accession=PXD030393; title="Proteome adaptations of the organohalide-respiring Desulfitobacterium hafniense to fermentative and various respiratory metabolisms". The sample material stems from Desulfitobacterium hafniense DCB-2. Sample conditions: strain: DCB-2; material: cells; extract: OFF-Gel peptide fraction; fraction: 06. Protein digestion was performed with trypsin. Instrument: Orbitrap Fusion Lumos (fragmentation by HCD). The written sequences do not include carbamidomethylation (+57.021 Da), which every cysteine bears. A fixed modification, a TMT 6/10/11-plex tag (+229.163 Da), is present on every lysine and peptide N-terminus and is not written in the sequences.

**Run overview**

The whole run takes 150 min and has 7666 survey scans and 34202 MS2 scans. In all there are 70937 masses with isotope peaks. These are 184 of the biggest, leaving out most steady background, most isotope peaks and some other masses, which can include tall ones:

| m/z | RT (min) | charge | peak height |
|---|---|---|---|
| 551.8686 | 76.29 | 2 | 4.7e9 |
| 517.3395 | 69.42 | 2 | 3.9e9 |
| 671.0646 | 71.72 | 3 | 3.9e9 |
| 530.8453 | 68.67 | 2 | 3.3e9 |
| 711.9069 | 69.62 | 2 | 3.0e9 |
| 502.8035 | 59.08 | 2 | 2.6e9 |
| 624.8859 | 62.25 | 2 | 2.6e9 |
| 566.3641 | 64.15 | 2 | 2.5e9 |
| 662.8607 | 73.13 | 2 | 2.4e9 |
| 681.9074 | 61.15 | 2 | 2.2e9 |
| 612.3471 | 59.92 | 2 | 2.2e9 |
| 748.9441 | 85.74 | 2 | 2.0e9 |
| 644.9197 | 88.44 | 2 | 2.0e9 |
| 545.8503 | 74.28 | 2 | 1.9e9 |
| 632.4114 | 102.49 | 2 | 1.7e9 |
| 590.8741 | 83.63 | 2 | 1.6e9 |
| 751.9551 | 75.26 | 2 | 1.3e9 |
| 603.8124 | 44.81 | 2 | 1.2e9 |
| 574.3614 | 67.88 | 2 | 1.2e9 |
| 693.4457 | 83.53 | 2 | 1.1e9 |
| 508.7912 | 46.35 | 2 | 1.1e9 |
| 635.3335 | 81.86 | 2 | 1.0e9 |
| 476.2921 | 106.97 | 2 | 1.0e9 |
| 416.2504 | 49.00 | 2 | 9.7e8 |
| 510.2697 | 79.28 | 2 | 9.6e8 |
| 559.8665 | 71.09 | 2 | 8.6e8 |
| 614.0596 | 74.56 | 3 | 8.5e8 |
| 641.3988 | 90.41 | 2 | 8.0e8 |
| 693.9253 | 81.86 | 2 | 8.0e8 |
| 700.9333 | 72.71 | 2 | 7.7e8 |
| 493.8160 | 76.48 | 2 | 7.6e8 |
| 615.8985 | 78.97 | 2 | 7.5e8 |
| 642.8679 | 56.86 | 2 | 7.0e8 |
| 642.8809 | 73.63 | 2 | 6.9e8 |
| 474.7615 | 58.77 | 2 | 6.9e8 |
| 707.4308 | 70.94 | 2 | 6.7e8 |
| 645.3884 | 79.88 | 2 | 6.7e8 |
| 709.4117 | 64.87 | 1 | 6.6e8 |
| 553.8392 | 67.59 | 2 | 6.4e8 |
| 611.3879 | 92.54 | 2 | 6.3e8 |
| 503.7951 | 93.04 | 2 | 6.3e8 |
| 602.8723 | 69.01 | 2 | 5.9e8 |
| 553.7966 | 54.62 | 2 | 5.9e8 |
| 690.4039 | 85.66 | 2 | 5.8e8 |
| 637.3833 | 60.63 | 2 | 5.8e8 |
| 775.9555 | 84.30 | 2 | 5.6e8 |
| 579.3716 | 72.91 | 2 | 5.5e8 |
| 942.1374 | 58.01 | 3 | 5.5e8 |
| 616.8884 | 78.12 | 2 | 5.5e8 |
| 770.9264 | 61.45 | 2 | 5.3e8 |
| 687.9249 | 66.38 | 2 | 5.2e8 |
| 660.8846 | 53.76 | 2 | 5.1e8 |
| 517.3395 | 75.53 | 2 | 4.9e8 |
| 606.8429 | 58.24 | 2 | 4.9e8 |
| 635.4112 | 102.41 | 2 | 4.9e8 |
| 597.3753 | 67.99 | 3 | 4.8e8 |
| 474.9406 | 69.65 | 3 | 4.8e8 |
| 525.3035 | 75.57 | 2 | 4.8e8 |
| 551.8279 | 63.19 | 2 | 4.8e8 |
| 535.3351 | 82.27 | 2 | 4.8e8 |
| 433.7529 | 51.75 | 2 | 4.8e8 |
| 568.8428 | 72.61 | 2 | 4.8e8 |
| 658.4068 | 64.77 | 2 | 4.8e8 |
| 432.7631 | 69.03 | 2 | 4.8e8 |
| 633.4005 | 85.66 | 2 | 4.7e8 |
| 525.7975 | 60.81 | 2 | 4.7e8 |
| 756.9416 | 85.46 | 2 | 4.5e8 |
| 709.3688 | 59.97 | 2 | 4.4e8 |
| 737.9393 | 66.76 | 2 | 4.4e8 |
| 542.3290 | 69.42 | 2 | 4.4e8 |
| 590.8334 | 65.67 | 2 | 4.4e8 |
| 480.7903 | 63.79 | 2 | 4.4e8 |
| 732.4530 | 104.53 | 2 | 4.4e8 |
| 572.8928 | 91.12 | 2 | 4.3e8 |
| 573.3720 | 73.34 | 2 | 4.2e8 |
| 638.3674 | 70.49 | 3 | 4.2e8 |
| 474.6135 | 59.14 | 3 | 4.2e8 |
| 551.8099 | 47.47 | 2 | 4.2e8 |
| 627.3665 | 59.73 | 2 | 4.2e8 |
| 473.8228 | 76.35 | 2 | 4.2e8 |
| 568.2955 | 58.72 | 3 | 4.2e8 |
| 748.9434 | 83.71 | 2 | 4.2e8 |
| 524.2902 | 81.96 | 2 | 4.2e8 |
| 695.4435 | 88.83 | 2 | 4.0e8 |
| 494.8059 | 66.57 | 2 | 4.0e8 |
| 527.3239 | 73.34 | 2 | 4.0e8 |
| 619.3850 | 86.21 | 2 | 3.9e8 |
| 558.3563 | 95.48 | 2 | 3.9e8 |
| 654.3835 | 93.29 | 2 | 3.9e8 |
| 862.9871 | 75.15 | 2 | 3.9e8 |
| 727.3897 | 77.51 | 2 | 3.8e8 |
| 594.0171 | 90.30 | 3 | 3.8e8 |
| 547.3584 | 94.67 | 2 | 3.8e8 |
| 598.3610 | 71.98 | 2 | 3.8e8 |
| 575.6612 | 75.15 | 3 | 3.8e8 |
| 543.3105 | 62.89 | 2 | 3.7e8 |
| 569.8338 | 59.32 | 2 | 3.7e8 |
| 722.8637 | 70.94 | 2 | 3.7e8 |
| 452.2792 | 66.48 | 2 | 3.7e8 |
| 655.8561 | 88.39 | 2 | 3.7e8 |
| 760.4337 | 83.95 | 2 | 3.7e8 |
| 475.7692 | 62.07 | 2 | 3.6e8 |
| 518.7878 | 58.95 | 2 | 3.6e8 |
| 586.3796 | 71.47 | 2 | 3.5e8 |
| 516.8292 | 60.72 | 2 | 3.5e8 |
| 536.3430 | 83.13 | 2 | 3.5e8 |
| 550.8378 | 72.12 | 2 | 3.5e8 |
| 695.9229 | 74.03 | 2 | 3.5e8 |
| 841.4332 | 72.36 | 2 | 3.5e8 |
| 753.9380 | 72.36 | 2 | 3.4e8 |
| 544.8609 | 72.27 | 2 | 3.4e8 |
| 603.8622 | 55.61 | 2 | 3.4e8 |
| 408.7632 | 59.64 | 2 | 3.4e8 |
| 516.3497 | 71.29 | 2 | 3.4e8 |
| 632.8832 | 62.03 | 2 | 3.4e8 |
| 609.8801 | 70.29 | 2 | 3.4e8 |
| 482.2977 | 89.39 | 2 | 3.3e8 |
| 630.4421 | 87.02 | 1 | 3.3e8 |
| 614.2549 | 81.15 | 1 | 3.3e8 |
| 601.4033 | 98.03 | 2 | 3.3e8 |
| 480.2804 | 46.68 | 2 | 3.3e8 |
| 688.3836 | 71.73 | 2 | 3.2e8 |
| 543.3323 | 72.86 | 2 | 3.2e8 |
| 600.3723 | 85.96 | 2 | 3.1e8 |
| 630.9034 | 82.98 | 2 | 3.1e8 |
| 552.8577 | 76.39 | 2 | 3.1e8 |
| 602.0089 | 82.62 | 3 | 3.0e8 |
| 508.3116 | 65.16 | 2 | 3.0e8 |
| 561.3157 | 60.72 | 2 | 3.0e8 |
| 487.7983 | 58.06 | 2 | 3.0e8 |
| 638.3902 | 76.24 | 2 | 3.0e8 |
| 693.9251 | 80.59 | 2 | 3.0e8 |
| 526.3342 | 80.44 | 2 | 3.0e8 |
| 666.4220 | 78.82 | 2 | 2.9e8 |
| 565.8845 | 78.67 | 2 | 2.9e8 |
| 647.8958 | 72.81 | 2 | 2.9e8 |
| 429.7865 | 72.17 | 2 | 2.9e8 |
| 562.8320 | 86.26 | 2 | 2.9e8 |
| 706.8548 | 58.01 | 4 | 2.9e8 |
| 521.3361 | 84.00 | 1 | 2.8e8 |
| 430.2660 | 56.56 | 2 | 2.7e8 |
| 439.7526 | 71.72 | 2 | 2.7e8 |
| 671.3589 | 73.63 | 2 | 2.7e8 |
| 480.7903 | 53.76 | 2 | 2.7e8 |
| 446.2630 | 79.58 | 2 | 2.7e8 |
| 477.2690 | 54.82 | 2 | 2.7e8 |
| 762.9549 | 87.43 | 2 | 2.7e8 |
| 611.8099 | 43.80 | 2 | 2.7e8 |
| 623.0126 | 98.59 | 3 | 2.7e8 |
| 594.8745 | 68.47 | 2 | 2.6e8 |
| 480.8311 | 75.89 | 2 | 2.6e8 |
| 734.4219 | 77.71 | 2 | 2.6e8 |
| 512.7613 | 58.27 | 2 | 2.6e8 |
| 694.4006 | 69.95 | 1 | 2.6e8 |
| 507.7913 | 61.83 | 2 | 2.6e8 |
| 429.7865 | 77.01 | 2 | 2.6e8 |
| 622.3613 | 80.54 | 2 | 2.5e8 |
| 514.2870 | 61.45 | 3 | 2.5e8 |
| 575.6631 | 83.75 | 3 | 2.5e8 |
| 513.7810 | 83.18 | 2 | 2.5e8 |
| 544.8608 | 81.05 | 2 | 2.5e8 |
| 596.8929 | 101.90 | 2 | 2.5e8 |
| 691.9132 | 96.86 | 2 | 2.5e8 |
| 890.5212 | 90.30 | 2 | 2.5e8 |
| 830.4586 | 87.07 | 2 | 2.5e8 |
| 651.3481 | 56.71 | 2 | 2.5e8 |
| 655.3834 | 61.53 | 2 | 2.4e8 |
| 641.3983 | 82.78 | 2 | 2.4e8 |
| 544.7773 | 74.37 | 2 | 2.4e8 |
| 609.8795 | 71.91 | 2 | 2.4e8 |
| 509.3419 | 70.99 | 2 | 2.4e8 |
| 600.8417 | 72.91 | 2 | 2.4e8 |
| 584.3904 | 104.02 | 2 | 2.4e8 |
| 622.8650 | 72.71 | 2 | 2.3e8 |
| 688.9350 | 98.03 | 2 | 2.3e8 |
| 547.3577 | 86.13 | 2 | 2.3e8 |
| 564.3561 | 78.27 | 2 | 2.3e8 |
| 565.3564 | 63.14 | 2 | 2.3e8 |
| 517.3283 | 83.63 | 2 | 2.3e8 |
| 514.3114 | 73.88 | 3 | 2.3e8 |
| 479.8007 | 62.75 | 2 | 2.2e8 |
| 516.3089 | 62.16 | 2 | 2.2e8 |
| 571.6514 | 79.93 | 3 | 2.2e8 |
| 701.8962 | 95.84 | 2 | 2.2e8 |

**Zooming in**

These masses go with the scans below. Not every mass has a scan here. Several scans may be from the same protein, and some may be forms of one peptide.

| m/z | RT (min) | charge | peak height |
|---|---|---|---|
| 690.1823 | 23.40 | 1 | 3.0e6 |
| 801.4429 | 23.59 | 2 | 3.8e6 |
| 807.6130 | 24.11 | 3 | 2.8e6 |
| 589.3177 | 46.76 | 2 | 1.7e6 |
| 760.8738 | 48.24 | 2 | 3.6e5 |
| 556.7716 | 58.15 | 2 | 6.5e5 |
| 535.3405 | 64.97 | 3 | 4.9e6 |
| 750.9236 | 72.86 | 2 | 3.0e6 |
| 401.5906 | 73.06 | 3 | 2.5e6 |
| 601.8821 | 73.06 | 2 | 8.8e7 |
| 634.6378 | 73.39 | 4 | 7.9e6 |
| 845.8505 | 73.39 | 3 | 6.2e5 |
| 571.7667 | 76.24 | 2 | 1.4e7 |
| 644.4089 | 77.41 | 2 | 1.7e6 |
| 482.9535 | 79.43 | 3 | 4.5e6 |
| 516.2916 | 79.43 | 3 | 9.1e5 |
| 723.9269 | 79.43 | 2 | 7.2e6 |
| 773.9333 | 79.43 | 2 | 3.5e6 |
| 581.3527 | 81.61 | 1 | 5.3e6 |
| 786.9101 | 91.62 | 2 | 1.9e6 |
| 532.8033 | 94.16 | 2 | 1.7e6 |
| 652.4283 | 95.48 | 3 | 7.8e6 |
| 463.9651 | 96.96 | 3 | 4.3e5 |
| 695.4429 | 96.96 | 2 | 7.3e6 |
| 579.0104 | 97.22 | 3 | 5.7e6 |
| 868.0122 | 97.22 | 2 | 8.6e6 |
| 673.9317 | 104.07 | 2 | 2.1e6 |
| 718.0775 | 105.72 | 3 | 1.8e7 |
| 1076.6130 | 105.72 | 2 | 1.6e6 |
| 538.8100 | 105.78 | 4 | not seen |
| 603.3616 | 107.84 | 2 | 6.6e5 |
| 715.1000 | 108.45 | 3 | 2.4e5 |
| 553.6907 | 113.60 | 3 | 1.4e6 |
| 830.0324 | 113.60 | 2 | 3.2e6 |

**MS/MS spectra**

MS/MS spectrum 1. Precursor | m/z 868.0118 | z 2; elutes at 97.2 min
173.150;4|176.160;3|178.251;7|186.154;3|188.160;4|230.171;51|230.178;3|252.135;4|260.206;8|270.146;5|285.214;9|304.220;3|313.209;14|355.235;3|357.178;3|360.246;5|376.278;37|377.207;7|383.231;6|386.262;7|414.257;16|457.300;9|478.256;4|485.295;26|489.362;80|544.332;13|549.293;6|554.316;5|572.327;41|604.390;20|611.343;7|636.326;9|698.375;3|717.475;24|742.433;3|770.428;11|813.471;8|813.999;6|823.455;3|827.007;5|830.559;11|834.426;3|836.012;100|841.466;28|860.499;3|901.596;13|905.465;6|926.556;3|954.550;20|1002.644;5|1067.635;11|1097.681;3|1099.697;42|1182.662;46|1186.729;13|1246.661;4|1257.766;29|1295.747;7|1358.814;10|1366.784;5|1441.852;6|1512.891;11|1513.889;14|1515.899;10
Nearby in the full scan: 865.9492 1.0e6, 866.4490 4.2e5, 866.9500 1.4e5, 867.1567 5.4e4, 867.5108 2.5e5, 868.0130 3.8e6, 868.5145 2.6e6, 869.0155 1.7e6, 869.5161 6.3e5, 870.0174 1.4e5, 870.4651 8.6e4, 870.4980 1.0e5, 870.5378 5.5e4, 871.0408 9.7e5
Matched peaks: 230.171 whole tag; 252.135 int PTA-H2O; 270.146 int PTA; 357.178 int TASP; 376.278 y1; 377.207 b1; 383.231 int PTAI; 414.257 b2-CH4SO; 478.256 b2; 485.295 b3-CH4SO; 489.362 y2; 549.293 b3; 572.327 b4-CH4SO; 604.390 y3; 611.343 int PTAILD; 636.326 b4; 717.475 y4; 770.428 b6-CH4SO; 830.559 y5; 834.426 b6; 836.012 p-CH4SO(2+); 841.466 b7-CH4SO; 901.596 y6; 905.465 b7; 954.550 b8-CH4SO; 1002.644 y7; 1067.635 b9-CH4SO; 1099.697 y8; 1182.662 b10-CH4SO; 1186.729 y9; 1246.661 b10; 1257.766 y10; 1295.747 b11-CH4SO; 1358.814 y11
Sequences that fit: {"M(+15.99)TASPTAILDIK": "almost certain"}
Source protein: Hydrolase (Dhaf_4886, B8G0E4)

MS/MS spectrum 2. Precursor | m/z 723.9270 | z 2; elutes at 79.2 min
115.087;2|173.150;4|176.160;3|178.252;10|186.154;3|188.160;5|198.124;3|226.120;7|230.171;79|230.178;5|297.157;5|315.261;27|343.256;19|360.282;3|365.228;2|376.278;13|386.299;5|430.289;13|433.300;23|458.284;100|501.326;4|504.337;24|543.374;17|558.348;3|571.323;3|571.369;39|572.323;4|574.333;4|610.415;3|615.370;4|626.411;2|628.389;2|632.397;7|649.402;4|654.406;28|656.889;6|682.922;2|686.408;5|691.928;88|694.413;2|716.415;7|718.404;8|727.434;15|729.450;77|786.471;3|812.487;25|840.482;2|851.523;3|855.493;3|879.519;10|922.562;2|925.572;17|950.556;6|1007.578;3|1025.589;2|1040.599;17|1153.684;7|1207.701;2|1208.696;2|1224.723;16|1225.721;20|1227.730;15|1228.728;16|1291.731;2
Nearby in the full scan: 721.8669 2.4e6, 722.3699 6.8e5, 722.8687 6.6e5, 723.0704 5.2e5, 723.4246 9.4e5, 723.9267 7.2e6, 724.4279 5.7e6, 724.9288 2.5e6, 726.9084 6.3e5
Matched peaks: 198.124 int PQ-CO; 226.120 int PQ; 230.171 whole tag; 297.157 int PQA; 315.261 a1; 343.256 b1; 365.228 y5(2+); 376.278 y1; 430.289 a2; 433.300 y2; 458.284 b2; 504.337 y3; 543.374 a3; 571.369 b3; 615.370 y4-NH3; 632.397 y4; 654.406 b4-CH4SO; 691.928 p-CH4SO(2+); 718.404 b4; 729.450 y5; 812.487 y6-CH4SO; 879.519 b6-CH4SO; 925.572 y7-CH4SO; 950.556 b7-CH4SO; 1007.578 b8-CH4SO; 1040.599 y8-CH4SO
Sequences that fit: {"IDLM(+15.99)PQAGK": "almost certain"}
Source protein: ATP-dependent endonuclease of the OLD family-like protein (Dhaf_4449, B8FVQ2)

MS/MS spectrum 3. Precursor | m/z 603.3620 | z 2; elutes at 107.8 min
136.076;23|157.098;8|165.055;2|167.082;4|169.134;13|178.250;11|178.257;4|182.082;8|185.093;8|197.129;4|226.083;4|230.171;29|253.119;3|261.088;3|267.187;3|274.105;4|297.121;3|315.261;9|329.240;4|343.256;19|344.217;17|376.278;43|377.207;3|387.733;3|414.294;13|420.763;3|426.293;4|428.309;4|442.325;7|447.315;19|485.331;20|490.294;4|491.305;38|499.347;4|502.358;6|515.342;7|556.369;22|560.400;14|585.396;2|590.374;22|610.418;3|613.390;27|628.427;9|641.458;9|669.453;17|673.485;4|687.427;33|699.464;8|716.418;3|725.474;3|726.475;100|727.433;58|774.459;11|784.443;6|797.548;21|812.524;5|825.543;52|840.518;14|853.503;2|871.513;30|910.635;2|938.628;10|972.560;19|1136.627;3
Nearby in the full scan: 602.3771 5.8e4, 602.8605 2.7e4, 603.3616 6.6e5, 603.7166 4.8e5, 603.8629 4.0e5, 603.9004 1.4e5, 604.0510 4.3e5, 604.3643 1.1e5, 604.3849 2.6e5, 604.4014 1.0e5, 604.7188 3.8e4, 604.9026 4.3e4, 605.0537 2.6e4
Matched peaks: 136.076 immonium Y; 182.082 y1; 230.171 whole tag; 253.119 y2; 315.261 a1; 343.256 b1; 414.294 b2; 485.331 b3; 585.396 a4; 613.390 b4; 727.433 b5; 812.524 a6; 840.518 b6
Sequences that fit: {"LAAQNLLAY": "almost certain"}
Source protein: Glyoxylate/hydroxypyruvate reductase B (Dhaf_2820, B8FXC5)

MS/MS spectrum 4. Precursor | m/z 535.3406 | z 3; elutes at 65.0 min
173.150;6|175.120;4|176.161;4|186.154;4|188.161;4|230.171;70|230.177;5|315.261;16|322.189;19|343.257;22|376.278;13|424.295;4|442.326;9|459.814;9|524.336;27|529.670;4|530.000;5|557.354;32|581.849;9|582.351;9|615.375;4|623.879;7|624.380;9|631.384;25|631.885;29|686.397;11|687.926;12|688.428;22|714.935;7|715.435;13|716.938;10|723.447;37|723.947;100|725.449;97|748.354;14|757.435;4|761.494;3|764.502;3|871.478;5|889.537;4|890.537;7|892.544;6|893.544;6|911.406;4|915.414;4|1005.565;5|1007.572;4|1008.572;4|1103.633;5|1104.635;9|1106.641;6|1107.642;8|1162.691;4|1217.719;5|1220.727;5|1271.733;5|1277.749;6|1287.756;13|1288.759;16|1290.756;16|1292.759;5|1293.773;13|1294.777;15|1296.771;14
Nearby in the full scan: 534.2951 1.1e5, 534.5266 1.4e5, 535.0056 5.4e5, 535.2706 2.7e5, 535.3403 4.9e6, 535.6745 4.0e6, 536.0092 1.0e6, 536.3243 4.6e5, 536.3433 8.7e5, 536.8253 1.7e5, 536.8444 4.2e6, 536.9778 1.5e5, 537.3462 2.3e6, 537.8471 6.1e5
Matched peaks: 230.171 whole tag; 315.261 a1; 343.257 b1; 376.278 y1; 424.295 y3(2+); 442.326 b2; 459.814 y4(2+); 524.336 y5(2+); 529.670 p-NH3(3+); 530.000 p-NH3(3+) 13C; 557.354 b3; 581.849 y6(2+); 582.351 y6(2+) 13C; 631.384 y7(2+); 631.885 y7(2+) 13C; 686.397 b4; 757.435 b5; 871.478 b6; 1162.691 y6
Sequences that fit: {"IVDEANKK": "almost certain"}
Source protein: ATP-dependent endonuclease of the OLD family-like protein (Dhaf_4449, B8FVQ2)

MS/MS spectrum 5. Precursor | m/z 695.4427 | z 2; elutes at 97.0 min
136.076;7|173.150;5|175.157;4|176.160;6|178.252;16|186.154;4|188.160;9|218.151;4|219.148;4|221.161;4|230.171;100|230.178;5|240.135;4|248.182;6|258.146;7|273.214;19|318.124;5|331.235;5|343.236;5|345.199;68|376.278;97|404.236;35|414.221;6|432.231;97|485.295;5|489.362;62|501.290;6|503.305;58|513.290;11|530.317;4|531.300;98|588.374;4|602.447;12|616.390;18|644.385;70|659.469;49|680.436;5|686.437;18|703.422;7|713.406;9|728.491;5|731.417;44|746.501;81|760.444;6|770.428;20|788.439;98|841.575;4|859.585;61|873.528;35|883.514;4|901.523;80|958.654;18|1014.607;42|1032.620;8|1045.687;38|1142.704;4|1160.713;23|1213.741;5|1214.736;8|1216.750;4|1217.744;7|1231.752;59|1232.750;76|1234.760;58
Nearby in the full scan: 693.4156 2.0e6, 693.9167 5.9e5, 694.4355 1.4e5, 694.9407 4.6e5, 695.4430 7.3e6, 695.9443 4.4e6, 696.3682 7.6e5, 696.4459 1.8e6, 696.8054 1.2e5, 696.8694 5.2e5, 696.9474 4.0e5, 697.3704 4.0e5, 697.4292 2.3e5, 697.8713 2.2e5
Matched peaks: 230.171 whole tag; 240.135 int LSG-H2O; 258.146 int LSG; 345.199 b1; 376.278 y1; 404.236 a2; 414.221 b2-H2O; 432.231 b2; 489.362 y2; 503.305 a3; 513.290 b3-H2O; 531.300 b3; 602.447 y3; 616.390 a4; 644.385 b4; 659.469 y4; 686.437 p-H2O(2+); 703.422 a5; 713.406 b5-H2O; 728.491 y5-H2O; 731.417 b5; 746.501 y5; 760.444 a6; 770.428 b6-H2O; 788.439 b6; 841.575 y6-H2O; 859.585 y6; 873.528 a7; 883.514 b7-H2O; 901.523 b7; 958.654 y7; 1014.607 b8; 1045.687 y8
Sequences that fit: {"DSVLSGIIK": "almost certain"}
Source protein: Copper-exporting P-type ATPase (Dhaf_3727, B8FRI3)

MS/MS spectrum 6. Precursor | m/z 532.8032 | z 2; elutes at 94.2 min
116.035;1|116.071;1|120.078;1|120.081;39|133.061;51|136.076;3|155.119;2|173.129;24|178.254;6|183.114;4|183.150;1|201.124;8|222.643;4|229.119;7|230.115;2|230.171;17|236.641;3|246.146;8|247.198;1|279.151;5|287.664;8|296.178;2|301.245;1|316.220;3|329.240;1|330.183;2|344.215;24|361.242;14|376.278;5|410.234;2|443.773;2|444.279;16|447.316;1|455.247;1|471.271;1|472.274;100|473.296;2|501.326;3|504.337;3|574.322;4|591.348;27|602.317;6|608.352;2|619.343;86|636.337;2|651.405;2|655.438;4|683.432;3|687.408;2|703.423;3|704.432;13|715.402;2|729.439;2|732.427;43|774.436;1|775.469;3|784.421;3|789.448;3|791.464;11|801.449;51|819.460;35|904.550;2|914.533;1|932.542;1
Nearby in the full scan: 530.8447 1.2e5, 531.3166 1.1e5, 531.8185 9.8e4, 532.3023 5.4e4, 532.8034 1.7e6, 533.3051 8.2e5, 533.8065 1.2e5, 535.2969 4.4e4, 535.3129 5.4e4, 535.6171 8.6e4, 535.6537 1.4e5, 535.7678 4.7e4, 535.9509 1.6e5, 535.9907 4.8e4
Matched peaks: 116.035 y1-NH3; 120.081 immonium F; 133.061 y1; 173.129 int LS-CO; 183.114 int LS-H2O; 201.124 int LS; 229.119 y2-NH3; 230.171 whole tag; 246.146 y2; 316.220 a1; 344.215 b1; 444.279 a2; 455.247 b2-NH3; 472.274 b2; 591.348 a3; 602.317 b3-NH3; 619.343 b3; 704.432 a4; 715.402 b4-NH3; 732.427 b4; 791.464 a5; 801.449 b5-H2O; 819.460 b5; 904.550 a6; 914.533 b6-H2O; 932.542 b6
Sequences that fit: {"NQFLSLN": "almost certain"}
Source protein: Putative cell wall binding repeat 2-containing protein (Dhaf_4482, B8FWI5)

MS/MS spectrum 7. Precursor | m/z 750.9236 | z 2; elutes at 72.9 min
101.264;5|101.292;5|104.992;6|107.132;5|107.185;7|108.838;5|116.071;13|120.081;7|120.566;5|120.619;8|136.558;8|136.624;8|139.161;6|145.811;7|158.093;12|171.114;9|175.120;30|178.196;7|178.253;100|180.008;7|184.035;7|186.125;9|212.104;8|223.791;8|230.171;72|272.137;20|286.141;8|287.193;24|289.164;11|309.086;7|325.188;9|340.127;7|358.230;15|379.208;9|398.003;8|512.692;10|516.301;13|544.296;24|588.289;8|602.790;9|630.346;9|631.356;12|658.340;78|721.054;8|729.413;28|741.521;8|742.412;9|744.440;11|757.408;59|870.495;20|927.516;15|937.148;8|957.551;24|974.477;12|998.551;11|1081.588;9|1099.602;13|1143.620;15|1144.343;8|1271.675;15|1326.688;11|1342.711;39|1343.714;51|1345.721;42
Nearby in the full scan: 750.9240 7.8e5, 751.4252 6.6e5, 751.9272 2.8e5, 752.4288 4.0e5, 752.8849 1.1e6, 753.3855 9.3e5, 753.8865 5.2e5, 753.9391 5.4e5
Matched peaks: 158.093 y1-NH3; 175.120 y1; 230.171 whole tag; 272.137 y2-NH3; 287.193 b1; 289.164 y2; 358.230 b2; 516.301 a4; 544.296 b4; 630.346 a5; 631.356 y6; 658.340 b5; 729.413 a6; 742.412 p-NH3(2+); 744.440 y7; 757.408 b6; 870.495 b7; 927.516 b8; 957.551 y9; 998.551 b9; 1081.588 b10-H2O; 1099.602 b10; 1143.620 y11
Sequences that fit: {"GAGENVIGATINR": "almost certain"}
Source protein: Copper-exporting P-type ATPase (Dhaf_3727, B8FRI3)

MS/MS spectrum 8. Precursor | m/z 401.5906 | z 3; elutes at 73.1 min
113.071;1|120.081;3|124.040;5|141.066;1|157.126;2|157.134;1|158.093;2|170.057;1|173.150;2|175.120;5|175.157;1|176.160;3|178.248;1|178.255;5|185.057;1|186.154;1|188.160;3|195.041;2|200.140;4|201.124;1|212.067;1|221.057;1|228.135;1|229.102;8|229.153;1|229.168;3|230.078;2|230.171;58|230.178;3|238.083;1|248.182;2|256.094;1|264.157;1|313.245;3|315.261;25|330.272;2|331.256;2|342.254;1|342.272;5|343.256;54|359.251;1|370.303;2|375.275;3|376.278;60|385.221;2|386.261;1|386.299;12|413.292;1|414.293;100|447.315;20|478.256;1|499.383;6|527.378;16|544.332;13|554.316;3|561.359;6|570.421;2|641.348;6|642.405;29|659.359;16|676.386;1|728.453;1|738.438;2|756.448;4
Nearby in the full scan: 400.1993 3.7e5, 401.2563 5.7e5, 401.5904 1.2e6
Matched peaks: 230.078 int DN; 230.171 whole tag; 315.261 a1; 343.256 b1; 359.251 y1-NH3; 376.278 y1; 386.299 a2; 414.293 b2; 447.315 y2; 499.383 a3; 527.378 b3; 544.332 y3-NH3; 561.359 y3; 642.405 b4; 659.359 y4-NH3; 676.386 y4; 728.453 a5; 738.438 b5-H2O; 756.448 b5
Sequences that fit: {"IAIDNAK": "almost certain"}
Source protein: Probable transcriptional regulatory protein Dhaf_3629 (Dhaf_3629, B8FQV9)

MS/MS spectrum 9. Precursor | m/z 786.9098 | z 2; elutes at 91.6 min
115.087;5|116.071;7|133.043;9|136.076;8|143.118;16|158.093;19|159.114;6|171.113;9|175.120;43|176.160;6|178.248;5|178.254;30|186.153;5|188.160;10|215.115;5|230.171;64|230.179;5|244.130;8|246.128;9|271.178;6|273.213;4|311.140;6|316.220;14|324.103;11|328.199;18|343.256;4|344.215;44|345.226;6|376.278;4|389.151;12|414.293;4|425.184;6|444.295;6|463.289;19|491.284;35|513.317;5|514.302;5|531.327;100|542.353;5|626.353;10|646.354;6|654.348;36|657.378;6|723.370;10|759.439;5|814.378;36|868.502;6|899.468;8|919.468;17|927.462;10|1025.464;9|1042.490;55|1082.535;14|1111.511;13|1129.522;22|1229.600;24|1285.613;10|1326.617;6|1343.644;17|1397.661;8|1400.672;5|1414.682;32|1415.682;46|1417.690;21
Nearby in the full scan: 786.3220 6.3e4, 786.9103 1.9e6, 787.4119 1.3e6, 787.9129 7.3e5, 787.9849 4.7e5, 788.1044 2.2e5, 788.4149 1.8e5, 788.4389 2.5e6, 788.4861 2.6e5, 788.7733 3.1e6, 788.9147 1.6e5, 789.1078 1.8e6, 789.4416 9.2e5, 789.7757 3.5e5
Matched peaks: 133.043 immonium C(cam); 136.076 immonium Y; 143.118 int GI-CO; 158.093 y1-NH3; 171.113 int GI; 175.120 y1; 230.171 whole tag; 244.130 int SVG; 271.178 y2-NH3; 311.140 int FY; 316.220 a1; 324.103 int YC; 328.199 y3-NH3; 344.215 b1; 345.226 y3; 389.151 int CID; 444.295 y4; 463.289 a2; 491.284 b2; 513.317 y5-H2O; 514.302 y5-NH3; 531.327 y5; 626.353 a3; 646.354 y6; 654.348 b3; 759.439 y7; 814.378 b4; 899.468 a5; 919.468 y8; 927.462 b5; 1025.464 b6-NH3; 1042.490 b6; 1082.535 y9; 1111.511 b7-H2O; 1129.522 b7; 1229.600 y10; 1285.613 b9
Sequences that fit: {"NFYCIDSVGIR": "almost certain"}
Source protein: ATP-dependent endonuclease of the OLD family-like protein (Dhaf_4449, B8FVQ2)

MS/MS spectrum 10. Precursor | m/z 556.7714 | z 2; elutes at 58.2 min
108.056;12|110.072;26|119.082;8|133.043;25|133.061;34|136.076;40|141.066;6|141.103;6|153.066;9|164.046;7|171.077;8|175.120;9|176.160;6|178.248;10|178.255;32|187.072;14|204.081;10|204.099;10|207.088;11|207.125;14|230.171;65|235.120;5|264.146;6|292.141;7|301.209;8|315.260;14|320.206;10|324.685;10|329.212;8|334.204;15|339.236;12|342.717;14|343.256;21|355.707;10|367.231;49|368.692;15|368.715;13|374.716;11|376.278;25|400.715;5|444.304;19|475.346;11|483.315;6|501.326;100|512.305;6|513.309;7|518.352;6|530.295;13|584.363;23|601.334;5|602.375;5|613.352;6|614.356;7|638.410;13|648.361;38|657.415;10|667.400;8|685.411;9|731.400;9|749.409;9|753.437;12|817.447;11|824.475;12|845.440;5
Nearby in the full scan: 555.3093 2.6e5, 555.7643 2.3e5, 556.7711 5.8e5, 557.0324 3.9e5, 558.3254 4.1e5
Matched peaks: 133.043 immonium C(cam); 133.061 y1; 187.072 y2-NH3; 204.099 y2; 230.171 whole tag; 315.260 a1; 343.256 b1; 444.304 b2; 483.315 b3-H2O; 501.326 b3; 584.363 b4-CH4SO; 648.361 b4; 685.411 b5-CH4SO; 731.400 b5-H2O; 749.409 b5; 845.440 b6-CH4SO
Sequences that fit: {"ITGM(+15.99)TCAN": "almost certain"}
Source protein: Copper-exporting P-type ATPase (Dhaf_3727, B8FRI3)

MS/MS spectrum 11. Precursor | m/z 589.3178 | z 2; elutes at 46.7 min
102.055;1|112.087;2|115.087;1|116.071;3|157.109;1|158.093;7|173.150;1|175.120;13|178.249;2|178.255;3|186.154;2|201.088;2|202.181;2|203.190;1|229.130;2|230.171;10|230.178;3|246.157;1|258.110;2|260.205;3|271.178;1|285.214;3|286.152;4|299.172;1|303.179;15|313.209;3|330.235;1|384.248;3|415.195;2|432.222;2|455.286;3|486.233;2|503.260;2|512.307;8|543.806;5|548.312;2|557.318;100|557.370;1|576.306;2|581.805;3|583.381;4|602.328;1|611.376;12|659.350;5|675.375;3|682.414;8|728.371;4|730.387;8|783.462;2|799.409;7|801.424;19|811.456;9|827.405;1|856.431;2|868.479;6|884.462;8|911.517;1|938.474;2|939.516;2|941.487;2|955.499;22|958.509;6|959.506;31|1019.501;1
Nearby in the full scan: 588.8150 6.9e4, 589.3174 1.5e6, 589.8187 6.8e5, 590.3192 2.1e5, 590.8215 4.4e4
Matched peaks: 102.055 immonium E; 112.087 immonium R-NH3; 157.109 y1-H2O; 158.093 y1-NH3; 175.120 y1; 229.130 y2-NH3; 230.171 whole tag; 246.157 y2; 258.110 int AEG; 286.152 y3-NH3; 299.172 int AAGV; 303.179 y3; 384.248 b2-CH4SO; 415.195 y4-NH3; 432.222 y4; 455.286 b3-CH4SO; 486.233 y5-NH3; 503.260 y5; 512.307 b4-CH4SO; 548.312 a4; 557.318 p-CH4SO(2+); 576.306 b4; 602.328 y6; 611.376 b5-CH4SO; 659.350 y7; 675.375 b5; 682.414 b6-CH4SO; 730.387 y8; 801.424 y9; 811.456 b7-CH4SO; 868.479 b8-CH4SO; 939.516 b9-CH4SO
Sequences that fit: {"M(+15.99)AAGVAEGAR": "almost certain"}
Source protein: Flavodoxin (Dhaf_0741, B8FW19)

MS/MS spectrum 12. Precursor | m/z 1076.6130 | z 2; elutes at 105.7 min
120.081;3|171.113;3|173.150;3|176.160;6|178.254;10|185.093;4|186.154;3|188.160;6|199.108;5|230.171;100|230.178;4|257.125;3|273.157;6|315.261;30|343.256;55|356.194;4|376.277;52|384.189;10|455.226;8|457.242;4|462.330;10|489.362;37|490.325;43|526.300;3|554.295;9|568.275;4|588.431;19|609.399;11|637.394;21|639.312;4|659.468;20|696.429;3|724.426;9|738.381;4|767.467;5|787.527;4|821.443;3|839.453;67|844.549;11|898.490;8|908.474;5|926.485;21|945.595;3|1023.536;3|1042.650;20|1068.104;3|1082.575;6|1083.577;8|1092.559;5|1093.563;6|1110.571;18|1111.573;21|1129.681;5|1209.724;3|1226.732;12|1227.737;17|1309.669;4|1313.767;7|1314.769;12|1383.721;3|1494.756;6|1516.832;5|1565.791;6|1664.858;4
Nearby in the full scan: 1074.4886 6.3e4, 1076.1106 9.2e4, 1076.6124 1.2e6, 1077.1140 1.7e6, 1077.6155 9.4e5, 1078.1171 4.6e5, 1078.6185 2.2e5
Matched peaks: 120.081 immonium F; 171.113 int AV; 185.093 int SP; 199.108 int PT; 230.171 whole tag; 257.125 int GQA; 315.261 a1; 343.256 b1; 356.194 int GQAV; 376.277 y1; 384.189 int PTGQ; 455.226 int PTGQA; 462.330 a2; 489.362 y2; 490.325 b2; 554.295 int PTGQAV; 568.275 int PSPTGQ; 588.431 y3; 609.399 a3; 637.394 b3; 659.468 y4; 696.429 a4; 724.426 b4; 787.527 y5; 821.443 b5-H2O; 839.453 b5; 844.549 y6; 898.490 a6; 908.474 b6-H2O; 926.485 b6; 945.595 y7; 1023.536 b7; 1042.650 y8; 1068.104 p-NH3(2+); 1082.575 a8; 1083.577 a8 13C; 1092.559 b8-H2O; 1093.563 b8-H2O 13C; 1110.571 b8; 1111.573 b8 13C; 1129.681 y9; 1226.732 y10; 1227.737 y10 13C; 1313.767 y11
Sequences that fit: {"LFFSDSPSPTGQAVIK": "almost certain"}
Source protein: Flagellar protein FliL (Dhaf_4144, B8FTR0)

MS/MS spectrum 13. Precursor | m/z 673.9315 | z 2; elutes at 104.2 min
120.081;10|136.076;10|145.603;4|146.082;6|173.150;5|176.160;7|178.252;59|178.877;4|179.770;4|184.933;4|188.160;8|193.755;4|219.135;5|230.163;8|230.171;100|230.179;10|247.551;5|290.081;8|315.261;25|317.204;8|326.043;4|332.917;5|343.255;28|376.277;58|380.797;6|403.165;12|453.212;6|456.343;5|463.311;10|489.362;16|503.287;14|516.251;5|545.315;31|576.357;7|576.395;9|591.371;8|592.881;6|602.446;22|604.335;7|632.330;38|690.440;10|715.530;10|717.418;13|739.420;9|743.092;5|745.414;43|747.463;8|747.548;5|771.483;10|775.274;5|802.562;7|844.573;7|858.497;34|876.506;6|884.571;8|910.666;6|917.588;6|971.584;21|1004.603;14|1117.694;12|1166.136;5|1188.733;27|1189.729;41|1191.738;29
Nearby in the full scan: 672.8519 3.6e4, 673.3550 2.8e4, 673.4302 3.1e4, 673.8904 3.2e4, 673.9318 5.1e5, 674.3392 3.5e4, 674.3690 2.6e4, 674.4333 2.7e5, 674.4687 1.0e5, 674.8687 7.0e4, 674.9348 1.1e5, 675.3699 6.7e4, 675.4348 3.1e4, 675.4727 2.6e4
Matched peaks: 230.171 whole tag; 315.261 a1; 343.255 b1; 376.277 y1; 403.165 int CEL; 489.362 y2; 503.287 b2; 516.251 int CELL; 602.446 y3; 604.335 a3; 632.330 b3; 715.530 y4; 717.418 a4; 745.414 b4; 844.573 y5; 858.497 b5; 971.584 b6; 1004.603 y6
Sequences that fit: {"LCELLIK": "almost certain"}
Source protein: ATP-dependent endonuclease of the OLD family-like protein (Dhaf_4449, B8FVQ2)

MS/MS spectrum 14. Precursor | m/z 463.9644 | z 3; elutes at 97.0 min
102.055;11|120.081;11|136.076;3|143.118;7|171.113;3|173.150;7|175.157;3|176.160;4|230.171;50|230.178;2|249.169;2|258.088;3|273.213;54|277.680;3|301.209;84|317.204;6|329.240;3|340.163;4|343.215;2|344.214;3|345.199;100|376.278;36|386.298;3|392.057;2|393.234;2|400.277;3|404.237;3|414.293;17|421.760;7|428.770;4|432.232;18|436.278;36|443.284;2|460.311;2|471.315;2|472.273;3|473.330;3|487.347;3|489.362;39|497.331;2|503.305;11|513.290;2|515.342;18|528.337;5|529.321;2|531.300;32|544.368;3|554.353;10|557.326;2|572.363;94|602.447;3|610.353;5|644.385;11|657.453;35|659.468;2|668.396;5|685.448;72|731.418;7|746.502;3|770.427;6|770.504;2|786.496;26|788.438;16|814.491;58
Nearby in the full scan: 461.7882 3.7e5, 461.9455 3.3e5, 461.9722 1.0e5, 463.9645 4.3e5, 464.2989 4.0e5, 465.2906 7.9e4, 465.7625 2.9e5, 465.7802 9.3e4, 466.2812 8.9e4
The same neutral mass as scan 5, at another charge and at about the same time. Shared peaks include scan 5's b4, b5, b6, y1, y2, y3, y4 and y5.
Matched peaks: 230.171 whole tag; 317.204 a1; 345.199 b1; 376.278 y1; 404.237 a2; 432.232 b2; 471.315 y7-NH3(2+); 489.362 y2; 503.305 a3; 513.290 b3-H2O; 531.300 b3; 602.447 y3; 644.385 b4; 659.468 y4; 731.418 b5; 746.502 y5; 770.427 b6-H2O; 788.438 b6
Sequences that fit: {"DSVLSGIIK": "almost certain"}
Source protein: Copper-exporting P-type ATPase (Dhaf_3727, B8FRI3)

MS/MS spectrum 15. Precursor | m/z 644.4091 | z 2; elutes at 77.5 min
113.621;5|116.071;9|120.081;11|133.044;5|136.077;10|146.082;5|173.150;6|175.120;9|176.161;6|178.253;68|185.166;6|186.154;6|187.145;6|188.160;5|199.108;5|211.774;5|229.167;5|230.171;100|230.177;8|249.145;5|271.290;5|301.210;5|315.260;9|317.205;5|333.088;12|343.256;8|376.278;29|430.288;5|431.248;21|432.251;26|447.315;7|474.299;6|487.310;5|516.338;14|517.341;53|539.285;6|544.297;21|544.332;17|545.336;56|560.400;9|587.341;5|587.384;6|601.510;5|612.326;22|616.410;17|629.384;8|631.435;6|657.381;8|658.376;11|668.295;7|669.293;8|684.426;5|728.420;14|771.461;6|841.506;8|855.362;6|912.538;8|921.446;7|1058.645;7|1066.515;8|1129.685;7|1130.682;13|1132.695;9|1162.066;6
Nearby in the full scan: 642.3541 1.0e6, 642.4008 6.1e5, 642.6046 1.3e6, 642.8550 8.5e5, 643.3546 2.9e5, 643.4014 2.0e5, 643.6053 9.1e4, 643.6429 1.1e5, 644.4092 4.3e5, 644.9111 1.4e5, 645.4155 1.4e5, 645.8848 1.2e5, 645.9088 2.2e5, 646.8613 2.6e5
Matched peaks: 230.171 whole tag; 376.278 y1; 430.288 y2-NH3; 447.315 y2; 544.297 b4; 560.400 y3; 629.384 a5; 631.435 y4; 657.381 b5; 728.420 b6; 841.506 b7; 912.538 b8
Sequences that fit: {"GGAEIALAK": "highly likely"}
Source protein: Acyl-coenzyme A synthetase/AMP-(Fatty) acid ligase-like protein (Dhaf_0803, B8FWY0)

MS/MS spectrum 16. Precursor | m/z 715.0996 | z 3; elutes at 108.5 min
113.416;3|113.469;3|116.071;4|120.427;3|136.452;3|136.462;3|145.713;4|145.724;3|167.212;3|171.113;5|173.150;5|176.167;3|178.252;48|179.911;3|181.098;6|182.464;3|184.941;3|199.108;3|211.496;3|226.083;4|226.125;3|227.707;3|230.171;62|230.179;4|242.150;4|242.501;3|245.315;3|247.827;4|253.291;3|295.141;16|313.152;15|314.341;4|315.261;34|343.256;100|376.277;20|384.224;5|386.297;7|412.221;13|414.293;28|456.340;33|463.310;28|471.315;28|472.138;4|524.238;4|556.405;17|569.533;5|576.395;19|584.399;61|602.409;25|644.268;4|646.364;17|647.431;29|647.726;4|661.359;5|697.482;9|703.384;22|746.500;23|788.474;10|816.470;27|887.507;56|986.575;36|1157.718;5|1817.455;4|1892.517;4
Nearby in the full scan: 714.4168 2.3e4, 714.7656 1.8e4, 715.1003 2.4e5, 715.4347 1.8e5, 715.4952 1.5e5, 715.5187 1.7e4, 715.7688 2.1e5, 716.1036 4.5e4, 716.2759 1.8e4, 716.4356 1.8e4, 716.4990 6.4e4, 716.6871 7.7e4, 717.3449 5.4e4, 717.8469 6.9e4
Matched peaks: 171.113 int GL; 181.098 int PT-H2O; 199.108 int PT; 230.171 whole tag; 242.150 int GLA; 295.141 int PTN-H2O; 313.152 int PTN; 315.261 a1; 343.256 b1; 376.277 y1; 384.224 int NVVA; 412.221 int VPTN; 463.310 y2; 576.395 y3; 646.364 b4; 647.431 y4; 703.384 b5; 746.500 y5; 788.474 a6; 816.470 b6; 887.507 b7; 986.575 b8; 1157.718 y9
Sequences that fit: {"LSTDGLAVPTNVVALSK": "almost certain"}
Source protein: Putative cell wall binding repeat 2-containing protein (Dhaf_4482, B8FWI5)

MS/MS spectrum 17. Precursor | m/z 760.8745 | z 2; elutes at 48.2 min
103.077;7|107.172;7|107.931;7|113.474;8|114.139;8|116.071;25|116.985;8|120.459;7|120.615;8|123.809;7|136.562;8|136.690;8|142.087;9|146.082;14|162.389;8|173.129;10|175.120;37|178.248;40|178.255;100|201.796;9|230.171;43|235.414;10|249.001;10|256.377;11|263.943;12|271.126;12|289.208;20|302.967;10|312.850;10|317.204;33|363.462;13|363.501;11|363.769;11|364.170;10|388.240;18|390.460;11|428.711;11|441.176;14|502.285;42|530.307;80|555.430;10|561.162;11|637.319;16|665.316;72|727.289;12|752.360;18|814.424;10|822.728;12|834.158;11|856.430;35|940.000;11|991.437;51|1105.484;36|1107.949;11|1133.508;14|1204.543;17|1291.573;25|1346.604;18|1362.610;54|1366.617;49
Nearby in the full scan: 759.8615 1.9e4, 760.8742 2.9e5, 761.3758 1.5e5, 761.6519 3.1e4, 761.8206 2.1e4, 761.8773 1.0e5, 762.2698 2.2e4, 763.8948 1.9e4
Matched peaks: 175.120 y1; 230.171 whole tag; 289.208 a1; 317.204 b1; 388.240 b2; 441.176 int PNDN; 502.285 b3; 530.307 y4; 637.319 a4; 665.316 b4; 752.360 p-NH3(2+); 856.430 y7; 991.437 b7; 1105.484 b8; 1133.508 y9; 1204.543 y10
Sequences that fit: {"SANM(+31.99)PNDNIQR": "highly likely"}
Source protein: Probable transcriptional regulatory protein Dhaf_3629 (Dhaf_3629, B8FQV9)

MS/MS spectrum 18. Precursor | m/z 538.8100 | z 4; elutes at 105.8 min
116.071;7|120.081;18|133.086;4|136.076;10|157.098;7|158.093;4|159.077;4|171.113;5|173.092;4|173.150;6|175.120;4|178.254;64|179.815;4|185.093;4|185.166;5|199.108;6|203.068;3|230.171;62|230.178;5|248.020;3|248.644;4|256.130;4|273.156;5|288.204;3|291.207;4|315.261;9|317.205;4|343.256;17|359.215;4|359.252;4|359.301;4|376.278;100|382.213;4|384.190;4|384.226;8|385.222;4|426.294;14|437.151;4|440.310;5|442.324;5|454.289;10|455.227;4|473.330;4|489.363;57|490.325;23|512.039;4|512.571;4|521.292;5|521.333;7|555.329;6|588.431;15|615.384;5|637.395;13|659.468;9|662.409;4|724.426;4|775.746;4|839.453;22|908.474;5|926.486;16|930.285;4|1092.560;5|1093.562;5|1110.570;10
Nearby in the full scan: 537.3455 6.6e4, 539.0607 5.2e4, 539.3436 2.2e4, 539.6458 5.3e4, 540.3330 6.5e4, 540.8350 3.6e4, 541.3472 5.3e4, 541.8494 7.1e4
Same neutral mass as scan 12, at another charge and at about the same time. Shared peaks include scan 12's b4, b5, b6, b8, y1, y2, y3 and y4.
Matched peaks: 120.081 immonium F; 157.098 int SP-CO; 159.077 int TG; 171.113 int AV; 185.093 int SP; 199.108 int PT; 203.068 int SD; 230.171 whole tag; 256.130 int PTG; 315.261 a1; 343.256 b1; 359.252 y1-NH3; 376.278 y1; 384.190 int PTGQ; 455.227 int PTGQA; 489.363 y2; 490.325 b2; 588.431 y3; 637.395 b3; 659.468 y4; 724.426 b4; 839.453 b5; 908.474 b6-H2O; 926.486 b6; 1092.560 b8-H2O; 1093.562 b8-H2O 13C; 1110.570 b8
Sequences that fit: {"LFFSDSPSPTGQAVIK": "almost certain"}
Source protein: Flagellar protein FliL (Dhaf_4144, B8FTR0)

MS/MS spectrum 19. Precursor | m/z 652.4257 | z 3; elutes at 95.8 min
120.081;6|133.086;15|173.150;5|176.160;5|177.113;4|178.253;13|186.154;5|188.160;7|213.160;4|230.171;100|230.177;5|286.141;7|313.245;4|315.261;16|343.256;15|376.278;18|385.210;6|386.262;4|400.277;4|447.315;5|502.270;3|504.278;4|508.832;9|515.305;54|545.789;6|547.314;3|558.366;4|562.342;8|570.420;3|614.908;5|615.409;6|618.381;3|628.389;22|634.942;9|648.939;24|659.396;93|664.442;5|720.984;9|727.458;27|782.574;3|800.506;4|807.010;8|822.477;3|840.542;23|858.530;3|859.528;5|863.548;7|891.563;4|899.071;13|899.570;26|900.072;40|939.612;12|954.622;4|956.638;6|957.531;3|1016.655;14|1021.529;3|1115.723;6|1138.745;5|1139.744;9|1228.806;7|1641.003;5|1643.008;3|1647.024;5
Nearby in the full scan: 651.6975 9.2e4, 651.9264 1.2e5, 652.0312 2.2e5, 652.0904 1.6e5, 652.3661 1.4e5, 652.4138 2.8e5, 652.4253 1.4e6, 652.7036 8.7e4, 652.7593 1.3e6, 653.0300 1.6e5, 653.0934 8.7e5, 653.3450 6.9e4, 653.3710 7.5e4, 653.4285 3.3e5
Matched peaks: 213.160 int IV; 230.171 whole tag; 286.141 int GDI; 315.261 a1; 343.256 b1; 376.278 y1; 385.210 int GDIV; 400.277 b2; 508.832 y5(2+); 515.305 b3; 558.366 y6(2+); 562.342 y3; 570.420 int LVK; 614.908 y7(2+); 615.409 y7(2+) 13C; 628.389 b4; 648.939 b8(2+); 659.396 y4; 664.442 y8(2+); 720.984 y9(2+); 727.458 b5; 807.010 y11(2+); 840.542 b6; 939.612 b7; 1016.655 y5; 1115.723 y6; 1228.806 y7
Sequences that fit: {"IGDIVLVKPGEK": "almost certain"}
Source protein: Copper-exporting P-type ATPase (Dhaf_3727, B8FRI3)

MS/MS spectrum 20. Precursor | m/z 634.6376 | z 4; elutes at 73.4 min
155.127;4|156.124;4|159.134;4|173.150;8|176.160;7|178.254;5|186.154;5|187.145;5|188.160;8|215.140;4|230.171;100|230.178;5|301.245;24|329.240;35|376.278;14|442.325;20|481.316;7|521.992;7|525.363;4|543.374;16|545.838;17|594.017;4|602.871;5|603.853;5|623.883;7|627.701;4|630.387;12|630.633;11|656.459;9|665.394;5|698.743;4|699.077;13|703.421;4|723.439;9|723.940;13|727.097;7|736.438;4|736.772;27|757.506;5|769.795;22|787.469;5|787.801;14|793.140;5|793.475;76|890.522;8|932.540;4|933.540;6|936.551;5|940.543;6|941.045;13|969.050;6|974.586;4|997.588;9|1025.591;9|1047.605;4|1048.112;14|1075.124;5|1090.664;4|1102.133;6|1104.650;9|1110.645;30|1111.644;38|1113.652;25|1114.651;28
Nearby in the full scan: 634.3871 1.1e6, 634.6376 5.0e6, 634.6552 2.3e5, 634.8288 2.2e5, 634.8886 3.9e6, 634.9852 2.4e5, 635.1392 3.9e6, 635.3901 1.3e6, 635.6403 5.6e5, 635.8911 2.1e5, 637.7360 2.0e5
Matched peaks: 230.171 whole tag; 301.245 a1; 329.240 b1; 376.278 y1; 442.325 b2; 481.316 y4(2+); 525.363 b3-H2O; 543.374 b3; 545.838 y5(2+); 630.387 p-NH3(4+); 630.633 p-NH3(4+) 13C; 656.459 b4; 698.743 y12(3+); 723.439 b9(2+); 723.940 b9(2+) 13C; 736.438 y13(3+); 757.506 b5; 940.543 y10(2+); 941.045 y10(2+) 13C; 1047.605 y12(2+); 1090.664 y5
Sequences that fit: {"VITLTSEKDENNKK": "almost certain"}
Source protein: 4Fe-4S ferredoxin iron-sulfur binding domain protein (Dhaf_3746, B8FRK2)

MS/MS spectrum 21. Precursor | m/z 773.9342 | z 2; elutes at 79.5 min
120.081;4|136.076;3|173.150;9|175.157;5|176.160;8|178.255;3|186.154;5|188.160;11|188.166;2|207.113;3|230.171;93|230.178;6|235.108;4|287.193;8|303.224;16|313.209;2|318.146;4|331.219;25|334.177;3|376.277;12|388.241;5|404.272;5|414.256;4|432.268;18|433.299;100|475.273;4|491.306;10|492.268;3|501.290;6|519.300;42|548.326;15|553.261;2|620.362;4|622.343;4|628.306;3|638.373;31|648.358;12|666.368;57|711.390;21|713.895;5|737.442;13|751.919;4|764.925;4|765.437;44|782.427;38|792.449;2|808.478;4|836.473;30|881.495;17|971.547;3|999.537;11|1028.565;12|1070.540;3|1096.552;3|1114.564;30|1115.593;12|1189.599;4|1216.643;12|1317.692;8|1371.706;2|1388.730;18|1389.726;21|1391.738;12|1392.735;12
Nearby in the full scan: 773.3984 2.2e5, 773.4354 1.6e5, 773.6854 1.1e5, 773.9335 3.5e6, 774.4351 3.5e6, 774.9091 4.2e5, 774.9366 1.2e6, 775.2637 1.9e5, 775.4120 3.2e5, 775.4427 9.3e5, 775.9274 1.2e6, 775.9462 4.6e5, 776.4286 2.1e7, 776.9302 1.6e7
Matched peaks: 120.081 immonium F; 136.076 immonium Y; 207.113 int SF-CO; 230.171 whole tag; 235.108 int SF; 303.224 a1; 331.219 b1; 334.177 int SFV; 376.277 y1; 404.272 a2; 414.256 b2-H2O; 432.268 b2; 433.299 y2; 491.306 a3; 501.290 b3-H2O; 519.300 b3; 548.326 y3; 638.373 a4; 648.358 b4-H2O; 666.368 b4; 711.390 y4; 737.442 a5; 764.925 p-H2O(2+); 765.437 b5; 782.427 y5; 808.478 a6; 836.473 b6; 881.495 y6; 971.547 a7; 999.537 b7; 1028.565 y7; 1096.552 b8-H2O; 1114.564 b8; 1115.593 y8; 1216.643 y9
Sequences that fit: {"TTSFVAYDGK": "almost certain"}
Source protein: Copper-exporting P-type ATPase (Dhaf_3727, B8FRI3)

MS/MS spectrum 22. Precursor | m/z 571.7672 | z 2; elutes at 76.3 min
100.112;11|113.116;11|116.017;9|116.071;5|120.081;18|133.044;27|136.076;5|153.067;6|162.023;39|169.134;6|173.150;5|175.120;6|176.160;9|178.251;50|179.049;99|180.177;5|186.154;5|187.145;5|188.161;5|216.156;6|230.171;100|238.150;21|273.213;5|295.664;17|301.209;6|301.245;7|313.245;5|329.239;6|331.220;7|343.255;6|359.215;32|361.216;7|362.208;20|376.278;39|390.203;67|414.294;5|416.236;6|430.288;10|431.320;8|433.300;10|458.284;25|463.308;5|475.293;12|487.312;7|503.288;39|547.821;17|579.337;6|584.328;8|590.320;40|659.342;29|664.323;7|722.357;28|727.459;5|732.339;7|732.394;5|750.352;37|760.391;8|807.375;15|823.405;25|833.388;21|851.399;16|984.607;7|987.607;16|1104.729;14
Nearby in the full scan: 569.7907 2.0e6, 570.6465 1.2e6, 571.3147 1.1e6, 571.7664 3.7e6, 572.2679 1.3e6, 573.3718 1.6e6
Matched peaks: 133.044 immonium C(cam); 179.049 y1; 230.171 whole tag; 362.208 a1; 390.203 b1; 475.293 a2; 503.288 b2; 590.320 b3; 722.357 a4; 732.339 b4-H2O; 750.352 b4; 823.405 a5; 833.388 b5-H2O; 851.399 b5
Sequences that fit: {"CISCTLC": "almost certain"}
Source protein: 4Fe-4S ferredoxin iron-sulfur binding domain protein (Dhaf_3746, B8FRK2)

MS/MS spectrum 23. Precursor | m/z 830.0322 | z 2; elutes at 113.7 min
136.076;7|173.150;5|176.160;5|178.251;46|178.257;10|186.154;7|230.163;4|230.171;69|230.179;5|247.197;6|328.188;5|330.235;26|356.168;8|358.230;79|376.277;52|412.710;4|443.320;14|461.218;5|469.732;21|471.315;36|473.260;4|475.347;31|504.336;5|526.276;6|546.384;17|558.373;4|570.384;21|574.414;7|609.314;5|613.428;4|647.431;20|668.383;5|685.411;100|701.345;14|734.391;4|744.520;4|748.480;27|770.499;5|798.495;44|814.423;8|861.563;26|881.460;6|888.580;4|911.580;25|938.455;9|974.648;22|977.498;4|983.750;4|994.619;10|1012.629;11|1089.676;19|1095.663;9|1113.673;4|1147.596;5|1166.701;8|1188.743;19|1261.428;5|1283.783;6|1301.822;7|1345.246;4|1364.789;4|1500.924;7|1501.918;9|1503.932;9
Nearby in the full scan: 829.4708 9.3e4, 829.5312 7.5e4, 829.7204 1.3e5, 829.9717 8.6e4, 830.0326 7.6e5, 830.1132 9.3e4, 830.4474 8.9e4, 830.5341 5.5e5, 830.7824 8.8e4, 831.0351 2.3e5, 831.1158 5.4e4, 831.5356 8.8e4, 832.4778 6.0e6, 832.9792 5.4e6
Matched peaks: 230.171 whole tag; 328.188 int IVD; 330.235 a1; 358.230 b1; 376.277 y1; 443.320 a2; 471.315 b2; 475.347 y2; 546.384 y3; 570.384 b3; 647.431 y4; 668.383 b4-NH3; 685.411 b4; 748.480 y5; 770.499 a5; 798.495 b5; 861.563 y6; 911.580 b6; 974.648 y7; 994.619 b7-H2O; 1012.629 b7; 1089.676 y8; 1095.663 b8-H2O; 1113.673 b8; 1166.701 b9-H2O; 1188.743 y9; 1283.783 b10; 1301.822 y10
Sequences that fit: {"QIVDILTTAVK": "almost certain"}
Source protein: ATP-dependent endonuclease of the OLD family-like protein (Dhaf_4449, B8FVQ2)

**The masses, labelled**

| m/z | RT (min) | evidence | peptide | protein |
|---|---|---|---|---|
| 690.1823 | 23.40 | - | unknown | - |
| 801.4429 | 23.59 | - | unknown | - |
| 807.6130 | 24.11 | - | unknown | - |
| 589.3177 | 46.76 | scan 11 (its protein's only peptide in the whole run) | M(+15.99)AAGVAEGAR | Flavodoxin (B8FW19) (rests on one peptide) |
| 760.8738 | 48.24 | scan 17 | SANM(+31.99)PNDNIQR | Dhaf_3629 |
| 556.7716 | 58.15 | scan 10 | ITGM(+15.99)TCAN | Copper-exporting P-type ATPase (B8FRI3) |
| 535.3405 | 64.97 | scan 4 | IVDEANKK | ATP-dependent endonuclease of the OLD family-like protein (B8FVQ2) |
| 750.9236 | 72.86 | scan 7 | GAGENVIGATINR | Copper-exporting P-type ATPase (B8FRI3) |
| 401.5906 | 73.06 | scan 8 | IAIDNAK | Dhaf_3629 |
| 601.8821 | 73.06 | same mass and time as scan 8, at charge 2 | IAIDNAK | Dhaf_3629 |
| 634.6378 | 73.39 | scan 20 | VITLTSEKDENNKK | 4Fe-4S ferredoxin iron-sulfur binding domain protein (B8FRK2) |
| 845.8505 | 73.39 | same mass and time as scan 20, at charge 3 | VITLTSEKDENNKK | 4Fe-4S ferredoxin iron-sulfur binding domain protein (B8FRK2) |
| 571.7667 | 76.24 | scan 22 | CISCTLC | 4Fe-4S ferredoxin iron-sulfur binding domain protein (B8FRK2) |
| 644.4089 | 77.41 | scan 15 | GGAEIALAK | Acyl-coenzyme A synthetase/AMP-(Fatty) acid ligase-like protein (B8FWY0) |
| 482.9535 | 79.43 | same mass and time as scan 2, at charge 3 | IDLM(+15.99)PQAGK | ATP-dependent endonuclease of the OLD family-like protein (B8FVQ2) |
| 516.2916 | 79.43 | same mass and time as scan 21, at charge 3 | TTSFVAYDGK | Copper-exporting P-type ATPase (B8FRI3) |
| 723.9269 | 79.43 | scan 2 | IDLM(+15.99)PQAGK | ATP-dependent endonuclease of the OLD family-like protein (B8FVQ2) |
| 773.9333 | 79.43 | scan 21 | TTSFVAYDGK | Copper-exporting P-type ATPase (B8FRI3) |
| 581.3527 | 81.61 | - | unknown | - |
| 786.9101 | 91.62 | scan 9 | NFYCIDSVGIR | ATP-dependent endonuclease of the OLD family-like protein (B8FVQ2) |
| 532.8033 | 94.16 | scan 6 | NQFLSLN | Putative cell wall binding repeat 2-containing protein (B8FWI5) |
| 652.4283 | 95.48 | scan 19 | IGDIVLVKPGEK | Copper-exporting P-type ATPase (B8FRI3) |
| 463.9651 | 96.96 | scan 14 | DSVLSGIIK | Copper-exporting P-type ATPase (B8FRI3) |
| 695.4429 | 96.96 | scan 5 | DSVLSGIIK | Copper-exporting P-type ATPase (B8FRI3) |
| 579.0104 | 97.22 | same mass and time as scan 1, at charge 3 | M(+15.99)TASPTAILDIK | Hydrolase (B8G0E4) |
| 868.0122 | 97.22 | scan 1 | M(+15.99)TASPTAILDIK | Hydrolase (B8G0E4) |
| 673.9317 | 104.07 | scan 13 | LCELLIK | ATP-dependent endonuclease of the OLD family-like protein (B8FVQ2) |
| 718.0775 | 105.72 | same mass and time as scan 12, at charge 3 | LFFSDSPSPTGQAVIK | Flagellar protein FliL (B8FTR0) |
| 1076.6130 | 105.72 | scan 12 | LFFSDSPSPTGQAVIK | Flagellar protein FliL (B8FTR0) |
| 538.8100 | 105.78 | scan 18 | LFFSDSPSPTGQAVIK | Flagellar protein FliL (B8FTR0) |
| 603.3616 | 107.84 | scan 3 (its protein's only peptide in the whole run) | LAAQNLLAY | Glyoxylate/hydroxypyruvate reductase B (B8FXC5) (rests on one peptide) |
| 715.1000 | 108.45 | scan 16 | LSTDGLAVPTNVVALSK | Putative cell wall binding repeat 2-containing protein (B8FWI5) |
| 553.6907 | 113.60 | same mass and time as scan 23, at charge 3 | QIVDILTTAVK | ATP-dependent endonuclease of the OLD family-like protein (B8FVQ2) |
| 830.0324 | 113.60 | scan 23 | QIVDILTTAVK | ATP-dependent endonuclease of the OLD family-like protein (B8FVQ2) |

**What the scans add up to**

- Scans 2, 4, 9, 13 and 23: 5 peptides of ATP-dependent endonuclease of the OLD family-like protein (Dhaf_4449, B8FVQ2). These scans cover residues 3-20, 159-169, 221-229 and 468-475 of its 564 residues.
- Scans 5, 7, 10, 14, 19 and 21: 5 peptides of Copper-exporting P-type ATPase (Dhaf_3727, B8FRI3). These scans cover residues 187-194, 482-493, 522-534, 548-556 and 771-780 of its 976 residues.
- Scans 6 and 16: 2 peptides of Putative cell wall binding repeat 2-containing protein (Dhaf_4482, B8FWI5). These scans cover residues 195-201 and 609-625 of its 795 residues.
- Scans 8 and 17: 2 peptides of Probable transcriptional regulatory protein Dhaf_3629 (Dhaf_3629, B8FQV9). These scans cover residues 51-68 of its 252 residues.
- Scans 20 and 22: 2 peptides of 4Fe-4S ferredoxin iron-sulfur binding domain protein (Dhaf_3746, B8FRK2). These scans cover residues 48-54 and 62-75 of its 135 residues.